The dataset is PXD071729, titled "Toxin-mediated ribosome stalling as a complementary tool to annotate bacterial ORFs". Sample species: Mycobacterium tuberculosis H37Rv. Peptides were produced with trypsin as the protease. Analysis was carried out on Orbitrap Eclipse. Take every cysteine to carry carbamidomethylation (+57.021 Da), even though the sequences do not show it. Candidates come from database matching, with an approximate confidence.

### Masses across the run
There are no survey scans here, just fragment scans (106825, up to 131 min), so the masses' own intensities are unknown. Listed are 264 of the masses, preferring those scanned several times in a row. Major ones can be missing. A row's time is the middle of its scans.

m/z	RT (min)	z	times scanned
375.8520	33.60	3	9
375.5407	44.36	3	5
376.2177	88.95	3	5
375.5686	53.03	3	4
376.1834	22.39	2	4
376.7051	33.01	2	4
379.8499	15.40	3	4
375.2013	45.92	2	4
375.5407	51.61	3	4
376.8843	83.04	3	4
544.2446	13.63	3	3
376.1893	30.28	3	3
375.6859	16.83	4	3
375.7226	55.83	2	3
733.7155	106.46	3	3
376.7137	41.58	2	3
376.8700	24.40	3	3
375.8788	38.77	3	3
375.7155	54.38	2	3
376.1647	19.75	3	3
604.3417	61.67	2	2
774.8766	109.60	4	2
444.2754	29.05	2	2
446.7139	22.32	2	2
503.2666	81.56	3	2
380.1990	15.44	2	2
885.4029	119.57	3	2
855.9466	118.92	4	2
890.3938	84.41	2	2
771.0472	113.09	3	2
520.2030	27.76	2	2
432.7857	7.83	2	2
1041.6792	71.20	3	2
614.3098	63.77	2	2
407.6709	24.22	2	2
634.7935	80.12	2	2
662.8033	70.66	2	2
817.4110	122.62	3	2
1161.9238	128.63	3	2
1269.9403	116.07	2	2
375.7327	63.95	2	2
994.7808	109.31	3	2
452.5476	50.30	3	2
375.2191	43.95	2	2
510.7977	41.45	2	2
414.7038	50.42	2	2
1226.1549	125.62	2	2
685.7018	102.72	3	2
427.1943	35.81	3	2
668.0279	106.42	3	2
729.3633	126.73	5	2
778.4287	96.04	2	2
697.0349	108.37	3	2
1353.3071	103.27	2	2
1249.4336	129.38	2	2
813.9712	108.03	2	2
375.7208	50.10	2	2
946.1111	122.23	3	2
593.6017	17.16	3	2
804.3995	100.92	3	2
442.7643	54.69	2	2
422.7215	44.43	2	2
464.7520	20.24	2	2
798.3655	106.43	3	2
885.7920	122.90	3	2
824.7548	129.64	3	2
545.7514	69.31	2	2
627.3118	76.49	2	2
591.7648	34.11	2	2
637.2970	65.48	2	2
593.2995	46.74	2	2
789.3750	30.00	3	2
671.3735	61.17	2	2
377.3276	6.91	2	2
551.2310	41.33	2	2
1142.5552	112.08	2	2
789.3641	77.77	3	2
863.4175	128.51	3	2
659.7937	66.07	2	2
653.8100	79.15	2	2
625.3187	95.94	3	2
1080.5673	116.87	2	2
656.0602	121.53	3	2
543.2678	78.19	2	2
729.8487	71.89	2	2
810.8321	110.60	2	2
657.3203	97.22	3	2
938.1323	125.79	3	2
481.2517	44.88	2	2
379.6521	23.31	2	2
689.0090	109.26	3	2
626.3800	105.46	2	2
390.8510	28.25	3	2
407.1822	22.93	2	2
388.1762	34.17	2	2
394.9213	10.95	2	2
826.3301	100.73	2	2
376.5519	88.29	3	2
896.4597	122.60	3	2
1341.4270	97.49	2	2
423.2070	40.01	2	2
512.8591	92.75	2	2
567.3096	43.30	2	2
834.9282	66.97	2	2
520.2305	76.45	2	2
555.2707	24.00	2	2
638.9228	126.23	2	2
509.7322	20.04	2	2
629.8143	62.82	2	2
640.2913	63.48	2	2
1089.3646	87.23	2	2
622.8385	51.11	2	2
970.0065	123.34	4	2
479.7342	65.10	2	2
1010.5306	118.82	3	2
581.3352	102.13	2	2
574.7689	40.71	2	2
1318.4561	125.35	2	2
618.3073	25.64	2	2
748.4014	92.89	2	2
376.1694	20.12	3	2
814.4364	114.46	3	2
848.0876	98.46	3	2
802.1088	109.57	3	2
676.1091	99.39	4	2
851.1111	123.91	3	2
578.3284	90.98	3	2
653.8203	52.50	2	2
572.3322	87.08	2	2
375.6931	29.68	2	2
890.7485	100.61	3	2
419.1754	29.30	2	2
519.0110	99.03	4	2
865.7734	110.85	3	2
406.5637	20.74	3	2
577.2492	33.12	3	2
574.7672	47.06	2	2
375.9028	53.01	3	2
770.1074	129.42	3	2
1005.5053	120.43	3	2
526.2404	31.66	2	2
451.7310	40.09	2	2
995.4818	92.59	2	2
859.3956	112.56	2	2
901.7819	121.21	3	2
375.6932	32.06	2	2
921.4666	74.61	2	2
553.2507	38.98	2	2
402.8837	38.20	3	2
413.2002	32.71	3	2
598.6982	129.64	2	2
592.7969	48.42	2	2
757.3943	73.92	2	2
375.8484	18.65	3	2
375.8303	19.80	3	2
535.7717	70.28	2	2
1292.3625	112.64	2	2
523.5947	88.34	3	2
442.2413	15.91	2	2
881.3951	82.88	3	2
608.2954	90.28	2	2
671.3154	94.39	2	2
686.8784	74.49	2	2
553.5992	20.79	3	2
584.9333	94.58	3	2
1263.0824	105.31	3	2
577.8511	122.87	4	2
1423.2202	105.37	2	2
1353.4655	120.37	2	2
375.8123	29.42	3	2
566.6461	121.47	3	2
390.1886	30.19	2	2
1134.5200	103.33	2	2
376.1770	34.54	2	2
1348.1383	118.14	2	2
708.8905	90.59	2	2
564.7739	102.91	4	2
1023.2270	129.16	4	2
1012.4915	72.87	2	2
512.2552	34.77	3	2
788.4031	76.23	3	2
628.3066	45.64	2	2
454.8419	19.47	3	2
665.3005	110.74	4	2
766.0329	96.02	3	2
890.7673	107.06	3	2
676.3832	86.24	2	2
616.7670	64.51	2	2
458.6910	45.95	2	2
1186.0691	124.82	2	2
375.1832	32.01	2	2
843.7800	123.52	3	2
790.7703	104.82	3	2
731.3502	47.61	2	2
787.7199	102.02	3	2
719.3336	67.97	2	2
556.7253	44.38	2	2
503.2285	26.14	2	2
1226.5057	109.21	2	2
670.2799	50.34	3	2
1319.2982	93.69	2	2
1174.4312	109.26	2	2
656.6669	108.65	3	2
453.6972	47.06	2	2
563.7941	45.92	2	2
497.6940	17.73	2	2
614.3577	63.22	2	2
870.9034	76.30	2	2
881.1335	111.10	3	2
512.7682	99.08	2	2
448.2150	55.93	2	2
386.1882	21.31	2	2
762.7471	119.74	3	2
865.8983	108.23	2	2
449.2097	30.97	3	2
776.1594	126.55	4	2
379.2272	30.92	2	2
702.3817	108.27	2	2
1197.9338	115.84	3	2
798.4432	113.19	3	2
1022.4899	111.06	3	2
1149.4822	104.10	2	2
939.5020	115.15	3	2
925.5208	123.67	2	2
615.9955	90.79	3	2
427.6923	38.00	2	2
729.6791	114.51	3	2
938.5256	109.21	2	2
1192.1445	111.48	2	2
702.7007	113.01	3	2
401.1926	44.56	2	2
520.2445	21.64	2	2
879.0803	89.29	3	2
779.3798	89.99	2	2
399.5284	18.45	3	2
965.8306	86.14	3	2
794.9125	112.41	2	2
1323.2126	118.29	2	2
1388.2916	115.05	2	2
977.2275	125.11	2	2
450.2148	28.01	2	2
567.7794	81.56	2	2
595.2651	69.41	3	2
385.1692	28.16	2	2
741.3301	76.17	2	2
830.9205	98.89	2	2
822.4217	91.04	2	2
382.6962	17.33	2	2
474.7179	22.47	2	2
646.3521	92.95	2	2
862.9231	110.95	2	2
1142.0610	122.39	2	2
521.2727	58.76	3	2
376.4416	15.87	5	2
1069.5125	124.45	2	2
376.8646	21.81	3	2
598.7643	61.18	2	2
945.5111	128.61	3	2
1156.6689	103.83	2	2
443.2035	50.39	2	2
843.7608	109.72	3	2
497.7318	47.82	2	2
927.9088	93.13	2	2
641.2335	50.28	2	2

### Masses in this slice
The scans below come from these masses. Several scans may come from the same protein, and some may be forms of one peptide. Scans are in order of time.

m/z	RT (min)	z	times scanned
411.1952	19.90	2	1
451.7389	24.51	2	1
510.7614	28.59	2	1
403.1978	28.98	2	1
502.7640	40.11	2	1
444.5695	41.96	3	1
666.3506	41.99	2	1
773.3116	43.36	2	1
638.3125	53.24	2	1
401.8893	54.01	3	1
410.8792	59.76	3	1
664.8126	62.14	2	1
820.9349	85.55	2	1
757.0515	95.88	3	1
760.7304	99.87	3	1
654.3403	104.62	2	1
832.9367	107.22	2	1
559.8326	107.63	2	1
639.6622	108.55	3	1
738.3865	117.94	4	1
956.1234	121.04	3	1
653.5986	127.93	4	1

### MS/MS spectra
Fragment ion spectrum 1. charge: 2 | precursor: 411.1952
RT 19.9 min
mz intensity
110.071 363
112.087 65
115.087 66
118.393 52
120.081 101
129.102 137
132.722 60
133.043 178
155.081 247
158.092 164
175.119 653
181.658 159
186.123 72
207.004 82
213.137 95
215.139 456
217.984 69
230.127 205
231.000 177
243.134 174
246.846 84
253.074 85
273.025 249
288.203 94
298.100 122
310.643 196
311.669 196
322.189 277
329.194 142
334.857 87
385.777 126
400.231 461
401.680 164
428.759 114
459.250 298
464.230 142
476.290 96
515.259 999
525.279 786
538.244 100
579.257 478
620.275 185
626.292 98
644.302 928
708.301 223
Peak identities: immonium R-NH3 = 112.087; y1-NH3 = 158.092; y1 = 175.119; a2 = 215.139; b2 = 243.134; y3-CH4SO = 329.194; y4-CH4SO = 400.231; y4 = 464.230; y5-CH4SO = 515.259; y5 = 579.257; y6-CH4SO = 644.302; y6 = 708.301
Suggested sequence: IEDAAM[Oxidation]R
Confidence: very strong
Source protein: Chromosome partition protein Smc (smc, P9WGF3)

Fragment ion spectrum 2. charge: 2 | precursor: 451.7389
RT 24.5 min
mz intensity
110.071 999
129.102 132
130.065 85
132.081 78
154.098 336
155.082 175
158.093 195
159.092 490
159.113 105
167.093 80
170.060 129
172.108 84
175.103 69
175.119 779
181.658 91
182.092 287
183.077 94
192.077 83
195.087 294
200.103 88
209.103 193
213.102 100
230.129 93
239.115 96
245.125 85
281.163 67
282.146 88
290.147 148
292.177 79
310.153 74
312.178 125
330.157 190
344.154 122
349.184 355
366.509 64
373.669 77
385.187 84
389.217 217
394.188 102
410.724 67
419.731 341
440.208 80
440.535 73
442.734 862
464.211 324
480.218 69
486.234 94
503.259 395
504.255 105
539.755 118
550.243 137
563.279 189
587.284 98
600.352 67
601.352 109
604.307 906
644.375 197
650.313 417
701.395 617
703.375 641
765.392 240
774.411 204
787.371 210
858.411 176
Peak identities: y1-NH3 = 158.093; a2 = 172.108; y1 = 175.119; b2-H2O = 182.092; b2-NH3 = 183.077; b2 = 200.103; y2 = 290.147; y3-NH3 = 344.154; precursor-H2O++ = 442.734; y5-NH3 = 486.234; y5 = 503.259; y7 = 703.375; y8 = 774.411
Suggested sequence: QAISAAADR
Confidence: very strong
Source protein: Chromosome partition protein Smc (smc, P9WGF3)
Likely also present: WAHTAHSVDSSR (3+, m/z 451.88): y3 = 349.184; y4 = 464.211; y5 = 563.279; y6 = 650.313; y7 = 787.371; y8 = 858.411

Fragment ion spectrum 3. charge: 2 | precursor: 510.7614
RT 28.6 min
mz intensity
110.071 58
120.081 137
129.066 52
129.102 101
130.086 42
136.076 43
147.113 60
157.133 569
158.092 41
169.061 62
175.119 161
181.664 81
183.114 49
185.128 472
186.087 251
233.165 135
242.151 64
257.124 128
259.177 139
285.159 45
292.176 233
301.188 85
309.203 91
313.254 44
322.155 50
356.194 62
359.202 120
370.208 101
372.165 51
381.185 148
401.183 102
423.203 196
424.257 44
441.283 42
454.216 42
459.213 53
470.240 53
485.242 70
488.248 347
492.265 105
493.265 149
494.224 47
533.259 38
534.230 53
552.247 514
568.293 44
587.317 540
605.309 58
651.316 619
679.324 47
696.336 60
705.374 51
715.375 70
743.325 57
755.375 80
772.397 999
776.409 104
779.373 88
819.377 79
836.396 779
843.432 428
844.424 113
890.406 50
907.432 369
Peak identities: int(AG) = 129.066; a2 = 157.133; y1-NH3 = 158.092; y1 = 175.119; b2 = 185.128; int(GQ) = 186.087; b3 = 242.151; int(AGQ) = 257.124; int(GQV) = 285.159; y2 = 322.155; int(AGQV) = 356.194; y3-CH4SO = 359.202; b4 = 370.208; y6-H2O++ = 381.185; y3 = 423.203; y8++ = 454.216; y4-CH4SO = 488.248; y4-H2O = 534.230; y4 = 552.247; y5-CH4SO = 587.317; y5 = 651.316; y6-CH4SO = 715.375; y7-CH4SO = 772.397; y6 = 779.373; y7 = 836.396; y8-CH4SO = 843.432; y8-NH3 = 890.406; y8 = 907.432
Suggested sequence: LAGQVETM[Oxidation]R
Confidence: very strong
Source protein: Chromosome partition protein Smc (smc, P9WGF3)

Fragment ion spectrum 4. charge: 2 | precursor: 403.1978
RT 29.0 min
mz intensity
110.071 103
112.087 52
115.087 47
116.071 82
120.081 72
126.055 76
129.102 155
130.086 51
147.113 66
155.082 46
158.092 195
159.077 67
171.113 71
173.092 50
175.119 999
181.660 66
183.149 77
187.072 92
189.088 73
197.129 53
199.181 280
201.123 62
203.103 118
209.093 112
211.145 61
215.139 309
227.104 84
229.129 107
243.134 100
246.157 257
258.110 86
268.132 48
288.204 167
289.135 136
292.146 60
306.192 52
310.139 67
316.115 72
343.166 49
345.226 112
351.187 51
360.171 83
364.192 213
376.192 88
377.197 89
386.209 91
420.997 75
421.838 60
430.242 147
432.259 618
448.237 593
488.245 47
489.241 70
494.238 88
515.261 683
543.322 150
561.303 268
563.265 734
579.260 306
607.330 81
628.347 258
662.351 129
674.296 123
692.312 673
Relative to scan 1, this peptide measures about 15.99 Da lighter. Shared peaks include scan 1's b2 and y1. Shifted by that mass: that scan's y4 to 448.237, y5 to 563.265, y6 to 692.312.
Peak identities: immonium R-NH3 = 112.087; y1-NH3 = 158.092; y1 = 175.119; a2 = 215.139; b2 = 243.134; int(DAA) = 258.110; y2-NH3 = 289.135; int(EDA) = 316.115; y3-NH3 = 360.171; y3 = 377.197; y4 = 448.237; y5 = 563.265; y6-H2O = 674.296; y6 = 692.312
Suggested sequence: IEDAAMR
Confidence: very strong
Source protein: Chromosome partition protein Smc (smc, P9WGF3)

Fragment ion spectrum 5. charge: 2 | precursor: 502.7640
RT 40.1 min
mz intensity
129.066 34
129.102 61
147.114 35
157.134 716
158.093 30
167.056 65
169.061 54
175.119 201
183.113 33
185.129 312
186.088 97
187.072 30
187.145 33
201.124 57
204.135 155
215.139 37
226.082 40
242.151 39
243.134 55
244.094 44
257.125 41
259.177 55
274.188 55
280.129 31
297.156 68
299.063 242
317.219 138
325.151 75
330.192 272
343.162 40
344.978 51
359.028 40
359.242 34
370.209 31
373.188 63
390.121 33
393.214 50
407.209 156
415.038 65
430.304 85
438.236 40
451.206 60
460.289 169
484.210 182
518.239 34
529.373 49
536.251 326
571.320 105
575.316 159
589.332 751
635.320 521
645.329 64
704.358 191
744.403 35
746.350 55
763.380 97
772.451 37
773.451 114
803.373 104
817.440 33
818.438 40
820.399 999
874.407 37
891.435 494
Compared with scan 3, this peptide measures about 15.99 Da lighter. Recurring here: that scan's b2, b3, b4 and y1. Moved by the same mass: that scan's y3 to 407.209, y4 to 536.251, y5 to 635.320, y6 to 763.380, y7 to 820.399.
Peak identities: int(AG) = 129.066; a2 = 157.134; y1-NH3 = 158.093; y1 = 175.119; b2 = 185.129; int(GQ) = 186.088; b3 = 242.151; int(AGQ) = 257.125; b4 = 370.209; y6-H2O++ = 373.188; y3 = 407.209; y4-H2O = 518.239; y4 = 536.251; y5 = 635.320; y6-NH3 = 746.350; y6 = 763.380; y7-NH3 = 803.373; y7 = 820.399; y8-NH3 = 874.407; y8 = 891.435
Suggested sequence: LAGQVETMR
Confidence: very strong
Source protein: Chromosome partition protein Smc (smc, P9WGF3)

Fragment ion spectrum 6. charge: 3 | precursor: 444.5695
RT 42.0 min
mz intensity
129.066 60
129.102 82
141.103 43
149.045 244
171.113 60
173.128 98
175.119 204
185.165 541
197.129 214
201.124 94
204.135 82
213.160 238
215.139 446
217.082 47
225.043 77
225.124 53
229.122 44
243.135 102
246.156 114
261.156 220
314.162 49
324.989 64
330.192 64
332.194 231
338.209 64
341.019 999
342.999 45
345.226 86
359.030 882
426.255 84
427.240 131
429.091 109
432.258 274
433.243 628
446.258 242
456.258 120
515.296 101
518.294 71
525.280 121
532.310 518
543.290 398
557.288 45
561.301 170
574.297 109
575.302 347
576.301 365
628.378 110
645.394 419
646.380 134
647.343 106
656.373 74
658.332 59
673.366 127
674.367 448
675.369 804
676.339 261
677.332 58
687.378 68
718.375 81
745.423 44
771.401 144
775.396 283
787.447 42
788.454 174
Peak identities: y1 = 175.119; y2 = 246.156; y3 = 345.226; y4 = 432.258; b4 = 456.258; a5 = 515.296; b5-H2O = 525.280; b5 = 543.290; y5 = 561.301; a6 = 628.378; b6 = 656.373; b7 = 771.401
Suggested sequence: ARVESIDESVAR
Confidence: very strong
Source protein: Chromosome partition protein Smc (smc, P9WGF3)
Likely also present: EIIVTAGGK (2+, m/z 444.26): y2 = 204.135; b2 = 243.135; y3 = 261.156; y4 = 332.194; y5 = 433.243; y6 = 532.310; y7 = 645.394

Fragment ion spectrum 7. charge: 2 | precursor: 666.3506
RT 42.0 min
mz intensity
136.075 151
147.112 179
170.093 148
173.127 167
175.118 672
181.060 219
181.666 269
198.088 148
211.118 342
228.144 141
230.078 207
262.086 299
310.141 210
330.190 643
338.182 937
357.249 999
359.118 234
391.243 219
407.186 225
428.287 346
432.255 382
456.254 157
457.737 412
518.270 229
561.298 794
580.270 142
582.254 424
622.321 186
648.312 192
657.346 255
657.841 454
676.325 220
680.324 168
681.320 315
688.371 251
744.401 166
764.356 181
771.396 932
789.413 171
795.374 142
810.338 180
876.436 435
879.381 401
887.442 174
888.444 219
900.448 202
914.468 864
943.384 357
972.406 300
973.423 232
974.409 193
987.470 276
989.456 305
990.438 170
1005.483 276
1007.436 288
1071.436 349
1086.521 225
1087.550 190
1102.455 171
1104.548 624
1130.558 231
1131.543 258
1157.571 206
Same neutral mass as scan 6, in a different charge state and at about the same time. Shared peaks include scan 6's b4, b7, y1, y4 and y5.
Peak identities: y1 = 175.118; b2-NH3 = 211.118; b2 = 228.144; y4 = 432.255; b4 = 456.254; y5 = 561.298; y11-NH3++ = 622.321; precursor-H2O++ = 657.346; y6 = 676.325; b7 = 771.396; y7 = 789.413; y8 = 876.436; b9 = 987.470; y9 = 1005.483; y10 = 1104.548; b11 = 1157.571
Suggested sequence: ARVESIDESVAR
Confidence: very strong
Source protein: Chromosome partition protein Smc (smc, P9WGF3)
Likely also present: NM[Oxidation]QDM[Oxidation]VEDYR (2+, m/z 666.76): b2 = 262.086; y2 = 338.182; y4 = 582.254; y5 = 681.320; y7 = 943.384; y8 = 1071.436

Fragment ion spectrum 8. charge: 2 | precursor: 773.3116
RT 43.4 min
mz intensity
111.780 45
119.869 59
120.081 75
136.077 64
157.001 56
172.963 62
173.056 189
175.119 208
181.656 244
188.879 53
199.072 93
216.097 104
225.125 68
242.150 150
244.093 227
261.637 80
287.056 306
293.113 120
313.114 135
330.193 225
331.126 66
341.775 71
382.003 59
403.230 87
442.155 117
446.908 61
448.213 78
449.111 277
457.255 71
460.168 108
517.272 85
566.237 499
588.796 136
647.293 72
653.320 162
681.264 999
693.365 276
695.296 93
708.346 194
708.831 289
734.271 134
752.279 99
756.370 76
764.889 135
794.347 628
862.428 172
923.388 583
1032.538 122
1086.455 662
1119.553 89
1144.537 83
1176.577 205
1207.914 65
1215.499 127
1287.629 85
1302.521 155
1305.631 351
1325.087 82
Peak identities: immonium Y = 136.077; b2 = 173.056; y1 = 175.119; a3 = 216.097; b3 = 244.093; int(EY) = 293.113; b4-H2O = 313.114; b4 = 331.126; b5-H2O = 442.155; b5 = 460.168; y5 = 566.237; y6 = 681.264; b7-H2O = 734.271; b7 = 752.279; y7 = 794.347; y8 = 923.388; y9 = 1086.455; y10 = 1215.499; y11 = 1302.521
Suggested sequence: DGASEYEIN[Deamidated]GSSCR
Confidence: very strong
Source protein: Chromosome partition protein Smc (smc, P9WGF3)

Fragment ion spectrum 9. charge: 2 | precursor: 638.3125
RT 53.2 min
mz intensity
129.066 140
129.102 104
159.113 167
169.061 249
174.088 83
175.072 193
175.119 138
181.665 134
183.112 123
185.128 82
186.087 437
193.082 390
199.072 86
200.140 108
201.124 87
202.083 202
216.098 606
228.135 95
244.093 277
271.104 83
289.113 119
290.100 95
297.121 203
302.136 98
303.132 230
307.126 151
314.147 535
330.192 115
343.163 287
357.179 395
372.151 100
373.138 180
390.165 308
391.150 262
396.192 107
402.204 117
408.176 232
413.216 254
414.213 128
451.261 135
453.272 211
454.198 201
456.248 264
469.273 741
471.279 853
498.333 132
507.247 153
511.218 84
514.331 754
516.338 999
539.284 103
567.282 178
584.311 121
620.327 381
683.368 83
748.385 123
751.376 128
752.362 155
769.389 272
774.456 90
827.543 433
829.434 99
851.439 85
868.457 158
Peak identities: b2-NH3 = 169.061; y2-H2O = 175.072; b2 = 186.087; y2 = 193.082; y3-H2O = 289.113; y3-NH3 = 290.100; b3-NH3 = 297.121; int(TNS) = 303.132; y3 = 307.126; b3 = 314.147; int(QVD) = 343.163; int(DQL) = 357.179; y4-H2O = 390.165; y4-NH3 = 391.150; b4-NH3 = 396.192; y4 = 408.176; b4 = 413.216; int(VDQL) = 456.248; y5 = 507.247; b5-NH3 = 511.218; y6 = 620.327; y7 = 748.385; b7-H2O = 751.376; b7-NH3 = 752.362; b7 = 769.389; b8-NH3 = 851.439; b8 = 868.457
Suggested sequence: GQQVDQLVTNSS
Confidence: very strong
Source protein: Chromosome partition protein Smc (smc, P9WGF3)

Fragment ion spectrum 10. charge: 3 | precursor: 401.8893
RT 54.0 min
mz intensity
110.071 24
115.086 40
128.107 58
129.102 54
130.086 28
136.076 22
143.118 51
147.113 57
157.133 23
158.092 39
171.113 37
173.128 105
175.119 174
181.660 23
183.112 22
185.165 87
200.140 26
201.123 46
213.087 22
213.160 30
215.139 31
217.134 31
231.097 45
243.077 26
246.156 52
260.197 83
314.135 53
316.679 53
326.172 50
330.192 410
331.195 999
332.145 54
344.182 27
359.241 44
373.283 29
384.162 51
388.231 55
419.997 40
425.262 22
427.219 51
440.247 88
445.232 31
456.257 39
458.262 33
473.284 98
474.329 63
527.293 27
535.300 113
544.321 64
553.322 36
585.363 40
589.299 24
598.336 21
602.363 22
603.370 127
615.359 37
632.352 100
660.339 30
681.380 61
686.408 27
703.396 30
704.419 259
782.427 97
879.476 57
Peak identities: y1-NH3 = 158.092; y1 = 175.119; y2 = 246.156; y3 = 359.241; b4-H2O = 440.247; y4-NH3 = 456.257; b4 = 458.262; y4 = 473.284; y5-NH3 = 527.293; y5 = 544.321; b5 = 589.299; y6-NH3 = 598.336; y6 = 615.359; b6 = 660.339
Suggested sequence: KLDTMAANLAR
Confidence: very strong
Source protein: Chromosome partition protein Smc (smc, P9WGF3)
Likely also present: VTETLLK (2+, m/z 402.25): y1 = 147.113; b2 = 201.123; y2 = 260.197; y3 = 373.283; y4 = 474.329; y5 = 603.370; y6 = 704.419

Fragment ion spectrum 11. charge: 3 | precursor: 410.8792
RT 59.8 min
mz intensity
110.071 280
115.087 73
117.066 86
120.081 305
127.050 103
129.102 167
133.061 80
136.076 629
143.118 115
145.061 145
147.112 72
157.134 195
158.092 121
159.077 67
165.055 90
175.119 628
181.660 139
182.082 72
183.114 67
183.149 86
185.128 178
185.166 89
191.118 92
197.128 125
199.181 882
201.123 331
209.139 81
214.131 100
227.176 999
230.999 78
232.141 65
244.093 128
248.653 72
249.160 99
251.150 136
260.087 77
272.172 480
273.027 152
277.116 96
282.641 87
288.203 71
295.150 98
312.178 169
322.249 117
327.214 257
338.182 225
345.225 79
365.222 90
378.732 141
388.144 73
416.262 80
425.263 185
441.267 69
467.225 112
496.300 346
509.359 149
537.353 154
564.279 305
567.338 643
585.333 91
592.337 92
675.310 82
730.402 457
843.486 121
Peak identities: immonium H = 110.071; a2 = 117.066; b2-H2O = 127.050; immonium Y = 136.076; b2 = 145.061; y1-NH3 = 158.092; y1 = 175.119; y4++ = 248.653; b3 = 260.087; y2-NH3 = 295.150; y2 = 312.178; b4 = 388.144; y3 = 425.263; y4 = 496.300; y5 = 567.338; y6 = 730.402; y7 = 843.486
Suggested sequence: SGDQLYAALHR
Confidence: very strong
Source protein: Type-5 uracil-DNA glycosylase (udgB, P9WM53)

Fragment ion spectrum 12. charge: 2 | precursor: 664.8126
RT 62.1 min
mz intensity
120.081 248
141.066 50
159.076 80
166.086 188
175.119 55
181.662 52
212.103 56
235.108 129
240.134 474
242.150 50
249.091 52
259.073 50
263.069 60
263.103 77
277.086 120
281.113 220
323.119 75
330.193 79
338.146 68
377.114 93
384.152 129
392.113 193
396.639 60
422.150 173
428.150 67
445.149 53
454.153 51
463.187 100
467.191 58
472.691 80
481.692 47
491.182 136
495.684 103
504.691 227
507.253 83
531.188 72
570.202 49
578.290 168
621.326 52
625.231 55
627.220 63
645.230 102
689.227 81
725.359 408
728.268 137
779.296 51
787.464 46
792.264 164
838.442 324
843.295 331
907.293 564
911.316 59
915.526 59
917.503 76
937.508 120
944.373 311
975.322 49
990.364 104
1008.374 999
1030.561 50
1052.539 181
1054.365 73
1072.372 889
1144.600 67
Peak identities: immonium F = 120.081; y1 = 175.119; a2 = 249.091; b2-H2O = 259.073; b2 = 277.086; b3 = 392.113; a4 = 463.187; b4 = 491.182; y5 = 507.253; y6 = 578.290; y7 = 725.359; y8 = 838.442; y9 = 937.508; y10 = 1052.539
Suggested sequence: M[Oxidation]EDVIFAGTSSR
Confidence: very strong
Source protein: Chromosome partition protein Smc (smc, P9WGF3)

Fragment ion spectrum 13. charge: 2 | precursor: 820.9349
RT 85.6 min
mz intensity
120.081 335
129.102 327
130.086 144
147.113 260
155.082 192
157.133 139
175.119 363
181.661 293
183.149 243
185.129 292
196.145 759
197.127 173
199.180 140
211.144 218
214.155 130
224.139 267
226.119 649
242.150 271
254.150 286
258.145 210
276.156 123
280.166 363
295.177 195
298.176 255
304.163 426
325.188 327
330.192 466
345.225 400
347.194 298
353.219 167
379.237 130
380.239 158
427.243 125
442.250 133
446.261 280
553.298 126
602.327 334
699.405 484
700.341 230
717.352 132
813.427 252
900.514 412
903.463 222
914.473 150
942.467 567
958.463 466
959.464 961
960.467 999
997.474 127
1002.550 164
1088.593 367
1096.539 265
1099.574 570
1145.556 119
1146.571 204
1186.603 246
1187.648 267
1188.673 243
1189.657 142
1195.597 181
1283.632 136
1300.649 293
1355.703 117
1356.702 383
Peak identities: y1 = 175.119; a3 = 214.155; b3-H2O = 224.139; b3 = 242.150; y3 = 345.225; y6 = 602.327; y7 = 717.352; y11 = 1099.574; y12 = 1186.603; y13-NH3 = 1283.632; y13 = 1300.649
Suggested sequence: AGLVNSPVSVDAADGLR
Confidence: very strong
Source protein: Type-5 uracil-DNA glycosylase (udgB, P9WM53)

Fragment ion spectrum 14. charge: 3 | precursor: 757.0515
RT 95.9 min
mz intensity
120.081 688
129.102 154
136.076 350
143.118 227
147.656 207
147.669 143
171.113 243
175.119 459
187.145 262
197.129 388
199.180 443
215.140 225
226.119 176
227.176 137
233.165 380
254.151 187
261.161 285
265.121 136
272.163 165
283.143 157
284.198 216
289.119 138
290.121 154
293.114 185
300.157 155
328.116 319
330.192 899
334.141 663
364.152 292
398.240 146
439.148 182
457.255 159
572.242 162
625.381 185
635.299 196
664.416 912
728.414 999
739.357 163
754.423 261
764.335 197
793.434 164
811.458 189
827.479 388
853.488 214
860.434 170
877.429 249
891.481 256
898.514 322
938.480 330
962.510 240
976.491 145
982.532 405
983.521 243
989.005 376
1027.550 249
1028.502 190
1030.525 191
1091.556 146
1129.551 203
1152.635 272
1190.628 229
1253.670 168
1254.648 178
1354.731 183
Peak identities: y1-H2O = 129.102; a2 = 187.145; b2-H2O = 197.129; b2 = 215.140; y4 = 398.240; y6 = 625.381; y7 = 754.423; y8 = 853.488; y9 = 982.532; y11 = 1152.635; y12 = 1253.670; y13 = 1354.731
Suggested sequence: LTEPDDMLTTGIEVEARPPGK
Confidence: strong
Source protein: Chromosome partition protein Smc (smc, P9WGF3)
Likely also present: LFYEAYPPM[Oxidation]VIR (2+, m/z 757.89): y1 = 175.119; b2 = 261.161; y6 = 728.414; y7 = 891.481; y8 = 962.510; y9 = 1091.556

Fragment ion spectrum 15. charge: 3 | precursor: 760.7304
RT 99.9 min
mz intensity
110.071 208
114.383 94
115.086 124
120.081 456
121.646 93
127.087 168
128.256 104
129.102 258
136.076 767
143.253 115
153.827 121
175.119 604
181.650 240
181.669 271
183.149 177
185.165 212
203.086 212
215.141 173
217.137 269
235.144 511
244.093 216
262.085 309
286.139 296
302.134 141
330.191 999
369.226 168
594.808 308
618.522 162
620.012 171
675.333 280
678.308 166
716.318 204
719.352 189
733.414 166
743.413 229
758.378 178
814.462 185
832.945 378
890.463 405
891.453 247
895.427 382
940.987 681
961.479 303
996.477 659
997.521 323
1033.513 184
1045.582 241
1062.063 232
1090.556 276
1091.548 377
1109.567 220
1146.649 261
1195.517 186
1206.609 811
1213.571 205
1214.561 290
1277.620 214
Peak identities: immonium H = 110.071; a2 = 129.102; y1 = 175.119; b3 = 286.139; y7 = 743.413; y8 = 814.462; y15++ = 832.945; y16++ = 890.463; y17++ = 940.987; b19++ = 996.477; y18++ = 997.521; y19++ = 1062.063; y20++ = 1090.556; b10-NH3 = 1091.548
Suggested sequence: VGELTDSLHRDELANAQAALR via the M+1 peak
Confidence: very strong
Source protein: Chromosome partition protein Smc (smc, P9WGF3)

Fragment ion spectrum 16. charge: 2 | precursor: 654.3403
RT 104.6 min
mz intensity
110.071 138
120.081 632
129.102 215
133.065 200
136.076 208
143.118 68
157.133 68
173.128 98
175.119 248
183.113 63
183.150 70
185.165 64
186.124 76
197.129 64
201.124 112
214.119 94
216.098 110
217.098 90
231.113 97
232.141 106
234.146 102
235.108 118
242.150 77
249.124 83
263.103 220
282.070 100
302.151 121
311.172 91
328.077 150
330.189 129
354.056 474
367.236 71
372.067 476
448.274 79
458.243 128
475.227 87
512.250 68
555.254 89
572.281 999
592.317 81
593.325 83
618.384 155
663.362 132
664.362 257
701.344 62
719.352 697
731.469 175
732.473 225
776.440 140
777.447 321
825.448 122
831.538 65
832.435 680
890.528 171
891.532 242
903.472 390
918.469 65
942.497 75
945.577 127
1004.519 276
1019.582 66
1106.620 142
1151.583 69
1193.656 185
Peak identities: immonium F = 120.081; a2 = 129.102; y1 = 175.119; int(FT-H2O) = 231.113; y2 = 232.141; int(FT) = 249.124; int(FPG) = 302.151; b5-H2O = 458.243; y5 = 475.227; y6-NH3 = 555.254; y6 = 572.281; y7-H2O = 701.344; y7 = 719.352; y8 = 832.435; y9 = 903.472; y10 = 1004.519; y11 = 1151.583
Suggested sequence: GVFTALFPGGEGR
Confidence: very strong
Source protein: Chromosome partition protein Smc (smc, P9WGF3)

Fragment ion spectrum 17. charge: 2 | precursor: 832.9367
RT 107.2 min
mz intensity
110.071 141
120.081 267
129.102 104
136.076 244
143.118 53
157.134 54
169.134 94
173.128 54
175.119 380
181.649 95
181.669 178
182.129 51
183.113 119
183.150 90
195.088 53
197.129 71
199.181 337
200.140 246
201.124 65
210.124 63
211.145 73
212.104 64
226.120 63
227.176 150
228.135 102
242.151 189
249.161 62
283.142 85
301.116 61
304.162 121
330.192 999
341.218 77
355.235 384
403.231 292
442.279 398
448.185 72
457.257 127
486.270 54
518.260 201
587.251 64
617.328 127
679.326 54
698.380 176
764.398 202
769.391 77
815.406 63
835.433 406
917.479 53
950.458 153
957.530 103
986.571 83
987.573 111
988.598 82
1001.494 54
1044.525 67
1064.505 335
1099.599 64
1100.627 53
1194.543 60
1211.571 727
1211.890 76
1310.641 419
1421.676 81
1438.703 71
Peak identities: immonium F = 120.081; y1 = 175.119; a2 = 199.181; int(QV-CO) = 200.140; b2 = 227.176; int(QV) = 228.135; int(LQ) = 242.151; int(NDA) = 301.116; y2 = 304.162; int(LQV) = 341.218; b3 = 355.235; y3 = 403.231; int(FNDA) = 448.185; y4 = 518.260; y5 = 617.328; y6 = 764.398; y7 = 835.433; y8 = 950.458; y9 = 1064.505; y10-NH3 = 1194.543; y10 = 1211.571; y11 = 1310.641; y12-NH3 = 1421.676; y12 = 1438.703
Suggested sequence: ILQVFNDAFVDVER
Confidence: very strong
Source protein: Chromosome partition protein Smc (smc, P9WGF3)

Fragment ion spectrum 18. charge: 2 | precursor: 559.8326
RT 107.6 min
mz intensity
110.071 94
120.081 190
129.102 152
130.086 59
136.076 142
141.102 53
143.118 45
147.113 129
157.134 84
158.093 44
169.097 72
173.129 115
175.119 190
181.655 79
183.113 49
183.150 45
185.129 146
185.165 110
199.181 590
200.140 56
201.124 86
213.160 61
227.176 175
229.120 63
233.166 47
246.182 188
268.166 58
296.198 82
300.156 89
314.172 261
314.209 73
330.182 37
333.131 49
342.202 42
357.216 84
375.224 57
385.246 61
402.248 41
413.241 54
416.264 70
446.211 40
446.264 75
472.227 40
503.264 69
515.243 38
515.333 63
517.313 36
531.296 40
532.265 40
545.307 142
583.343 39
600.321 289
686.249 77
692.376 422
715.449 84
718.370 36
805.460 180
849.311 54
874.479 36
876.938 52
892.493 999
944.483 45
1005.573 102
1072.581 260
Peak identities: immonium F = 120.081; y1-NH3 = 158.093; int(LS-CO) = 173.129; y1 = 175.119; int(LS-H2O) = 183.113; a2 = 199.181; int(LS) = 201.124; b2 = 227.176; b3-H2O = 296.198; b3 = 314.209; y3 = 416.264; y4 = 545.307; y5 = 692.376; y6 = 805.460; y7-H2O = 874.479; y7 = 892.493; y8 = 1005.573
Suggested sequence: LLSLFEQLR
Confidence: very strong
Source protein: Chromosome partition protein Smc (smc, P9WGF3)

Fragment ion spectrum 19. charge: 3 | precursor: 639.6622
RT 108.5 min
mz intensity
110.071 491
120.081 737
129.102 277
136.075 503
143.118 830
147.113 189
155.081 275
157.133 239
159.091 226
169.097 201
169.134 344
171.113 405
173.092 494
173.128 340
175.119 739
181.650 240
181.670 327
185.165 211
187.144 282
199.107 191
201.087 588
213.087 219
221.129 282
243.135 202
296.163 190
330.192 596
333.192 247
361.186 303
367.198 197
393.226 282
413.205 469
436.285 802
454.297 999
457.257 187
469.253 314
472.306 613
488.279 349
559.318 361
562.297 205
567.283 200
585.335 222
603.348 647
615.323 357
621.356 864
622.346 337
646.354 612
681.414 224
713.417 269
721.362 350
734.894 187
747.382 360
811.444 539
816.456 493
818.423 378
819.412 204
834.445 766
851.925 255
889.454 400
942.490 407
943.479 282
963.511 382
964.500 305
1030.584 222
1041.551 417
Peak identities: immonium H = 110.071; immonium F = 120.081; immonium W = 159.091; a2 = 173.092; y1 = 175.119; b2 = 201.087; y4 = 488.279; y5 = 559.318; y6 = 646.354; y8 = 816.456; y9 = 963.511
Suggested sequence: AESIQHTWFGLSALAER via the M+1 peak
Confidence: strong
Source protein: Chromosome partition protein Smc (smc, P9WGF3)

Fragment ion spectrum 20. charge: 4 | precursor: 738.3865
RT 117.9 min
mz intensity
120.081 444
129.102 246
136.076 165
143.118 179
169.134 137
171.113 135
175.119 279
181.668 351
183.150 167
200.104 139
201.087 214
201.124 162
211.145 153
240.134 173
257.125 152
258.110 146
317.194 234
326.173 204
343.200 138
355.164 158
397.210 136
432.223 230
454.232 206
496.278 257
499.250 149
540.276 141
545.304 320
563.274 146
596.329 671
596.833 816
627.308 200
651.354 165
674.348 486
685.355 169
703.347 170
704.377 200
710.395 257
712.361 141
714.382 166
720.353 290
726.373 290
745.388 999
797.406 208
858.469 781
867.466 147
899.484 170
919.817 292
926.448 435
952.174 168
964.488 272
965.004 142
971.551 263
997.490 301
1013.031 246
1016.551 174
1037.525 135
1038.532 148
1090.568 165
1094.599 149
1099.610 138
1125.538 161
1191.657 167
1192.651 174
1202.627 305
Peak identities: y1 = 175.119; int(DAA) = 258.110; y3 = 317.194; y4 = 432.223; b9++ = 499.250; y5 = 545.304; b10++ = 563.274; b11++ = 627.308; y6 = 674.348; b13-H2O++ = 703.347; b13++ = 712.361; y13++ = 714.382; b6 = 726.373; y7 = 745.388; b7 = 797.406; y8 = 858.469; b8 = 926.448; y9 = 971.551; b9 = 997.490; b19-H2O++ = 1037.525; y10 = 1099.610; b10 = 1125.538
Suggested sequence: KPEELEAEAQQVAVAEQQLLAELDAAR via the M+1 peak
Confidence: very strong
Source protein: Chromosome partition protein Smc (smc, P9WGF3)

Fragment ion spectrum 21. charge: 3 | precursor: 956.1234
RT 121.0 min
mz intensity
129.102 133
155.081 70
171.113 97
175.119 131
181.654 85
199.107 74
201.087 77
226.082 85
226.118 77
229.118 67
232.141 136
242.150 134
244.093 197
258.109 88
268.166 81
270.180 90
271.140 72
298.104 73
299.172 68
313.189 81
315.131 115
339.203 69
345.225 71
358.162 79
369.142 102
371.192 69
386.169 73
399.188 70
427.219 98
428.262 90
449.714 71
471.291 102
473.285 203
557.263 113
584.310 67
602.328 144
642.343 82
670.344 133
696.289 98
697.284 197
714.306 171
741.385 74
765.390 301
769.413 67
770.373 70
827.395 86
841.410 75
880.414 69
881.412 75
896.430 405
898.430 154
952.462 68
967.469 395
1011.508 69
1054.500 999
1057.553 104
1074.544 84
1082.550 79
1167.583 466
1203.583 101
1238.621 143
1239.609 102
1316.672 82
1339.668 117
Peak identities: int(LG) = 171.113; y1 = 175.119; int(AE) = 201.087; b2-H2O = 226.082; y2 = 232.141; int(QL) = 242.150; b2 = 244.093; int(EQ) = 258.109; b3-NH3 = 298.104; int(ALN) = 299.172; int(QAL) = 313.189; b3 = 315.131; y3 = 345.225; b4-NH3 = 369.142; int(EQL) = 371.192; b4 = 386.169; y4 = 473.285; y5 = 602.328; y12++ = 670.344; b7-H2O = 696.289; b7-NH3 = 697.284; b7 = 714.306; y6 = 765.390; b8 = 827.395; b9-H2O = 880.414; b9-H2O 13C = 881.412; y7 = 896.430; b9 = 898.430; y8 = 967.469; y9 = 1054.500; b11 = 1082.550; y10 = 1167.583; y11 = 1238.621; y12 = 1339.668
Suggested sequence: QDAAEQALAALNESDTAISAMYEQLGR
Confidence: very strong
Source protein: Chromosome partition protein Smc (smc, P9WGF3)

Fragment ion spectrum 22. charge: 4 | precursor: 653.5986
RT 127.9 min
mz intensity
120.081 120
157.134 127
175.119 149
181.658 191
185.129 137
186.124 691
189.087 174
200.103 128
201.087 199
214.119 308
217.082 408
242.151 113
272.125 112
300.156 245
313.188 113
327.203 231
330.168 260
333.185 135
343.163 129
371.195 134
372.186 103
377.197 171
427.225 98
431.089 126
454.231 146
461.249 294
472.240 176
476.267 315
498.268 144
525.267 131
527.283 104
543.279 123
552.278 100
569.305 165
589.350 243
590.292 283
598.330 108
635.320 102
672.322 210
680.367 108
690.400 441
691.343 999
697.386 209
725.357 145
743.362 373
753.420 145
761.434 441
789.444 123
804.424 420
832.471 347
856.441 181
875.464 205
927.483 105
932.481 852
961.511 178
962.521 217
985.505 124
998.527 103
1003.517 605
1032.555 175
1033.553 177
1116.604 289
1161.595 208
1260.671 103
Peak identities: int(LA-CO) = 157.134; y1 = 175.119; int(LA) = 185.129; a2 = 189.087; int(AQ) = 200.103; int(AE) = 201.087; b2 = 217.082; int(QL) = 242.151; int(AAE) = 272.125; int(AQL) = 313.188; b3 = 330.168; y3 = 333.185; int(AAAE) = 343.163; b5-H2O = 454.231; y4 = 461.249; b5 = 472.240; b6-H2O = 525.267; b6 = 543.279; y5 = 590.292; b7 = 672.322; y6 = 691.343; b8-H2O = 725.357; b8 = 743.362; y7 = 804.424; b9 = 856.441; y8 = 875.464; b10 = 927.483; y9 = 932.481; y10-H2O = 985.505; b11 = 998.527; y10 = 1003.517; y11 = 1116.604
Suggested sequence: SELAAAEALAAQLNAALAGALTEQSAR
Confidence: very strong
Source protein: Chromosome partition protein Smc (smc, P9WGF3)
Likely also present: NVLADLAVEAEAATIVAMR (3+, m/z 653.02): b2 = 214.119; b3 = 327.203; y3 = 377.197; y4 = 476.267; y5 = 589.350; y6 = 690.400; b7 = 697.386; y7 = 761.434; y8 = 832.471; y9 = 961.511; y10 = 1032.555; y11 = 1161.595; y12 = 1260.671

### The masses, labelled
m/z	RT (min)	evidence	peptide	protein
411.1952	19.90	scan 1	IEDAAM[Oxidation]R	smc
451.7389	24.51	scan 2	QAISAAADR	smc
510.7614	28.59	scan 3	LAGQVETM[Oxidation]R	smc
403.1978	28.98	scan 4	IEDAAMR	smc
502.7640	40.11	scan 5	LAGQVETMR	smc
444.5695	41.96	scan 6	ARVESIDESVAR	smc
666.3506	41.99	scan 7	ARVESIDESVAR	smc
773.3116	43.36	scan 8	DGASEYEIN[Deamidated]GSSCR	smc
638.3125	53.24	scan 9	GQQVDQLVTNSS	smc
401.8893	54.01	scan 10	KLDTMAANLAR	smc
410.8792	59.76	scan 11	SGDQLYAALHR	udgB
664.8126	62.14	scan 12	M[Oxidation]EDVIFAGTSSR	smc
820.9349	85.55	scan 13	AGLVNSPVSVDAADGLR	udgB
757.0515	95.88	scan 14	LTEPDDMLTTGIEVEARPPGK	smc
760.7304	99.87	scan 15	VGELTDSLHRDELANAQAALR via the M+1 peak	smc
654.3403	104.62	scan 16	GVFTALFPGGEGR	smc
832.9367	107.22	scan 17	ILQVFNDAFVDVER	smc
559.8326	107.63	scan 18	LLSLFEQLR	smc
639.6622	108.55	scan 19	AESIQHTWFGLSALAER via the M+1 peak	smc
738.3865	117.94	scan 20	KPEELEAEAQQVAVAEQQLLAELDAAR via the M+1 peak	smc
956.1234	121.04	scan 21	QDAAEQALAALNESDTAISAMYEQLGR	smc
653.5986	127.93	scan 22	SELAAAEALAAQLNAALAGALTEQSAR	smc

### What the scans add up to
- Scans 1, 2, 3, 4, 5, 6, 7, 8, 9, 10, 12, 14, 15, 16, 17, 18, 19, 20, 21 and 22: 17 peptides of Chromosome partition protein Smc (smc, P9WGF3). These scans cover residues 61-72, 107-120, 180-190, 283-299, 328-354, 395-415, 420-426, 672-725, 783-791, 901-921, 1043-1056, 1060-1072, 1075-1095, 1145-1153 and 1194-1205 of its 1205 residues.
- Scans 11 and 13: 2 peptides of Type-5 uracil-DNA glycosylase (udgB, P9WM53). These scans cover residues 122-149 of its 268 residues.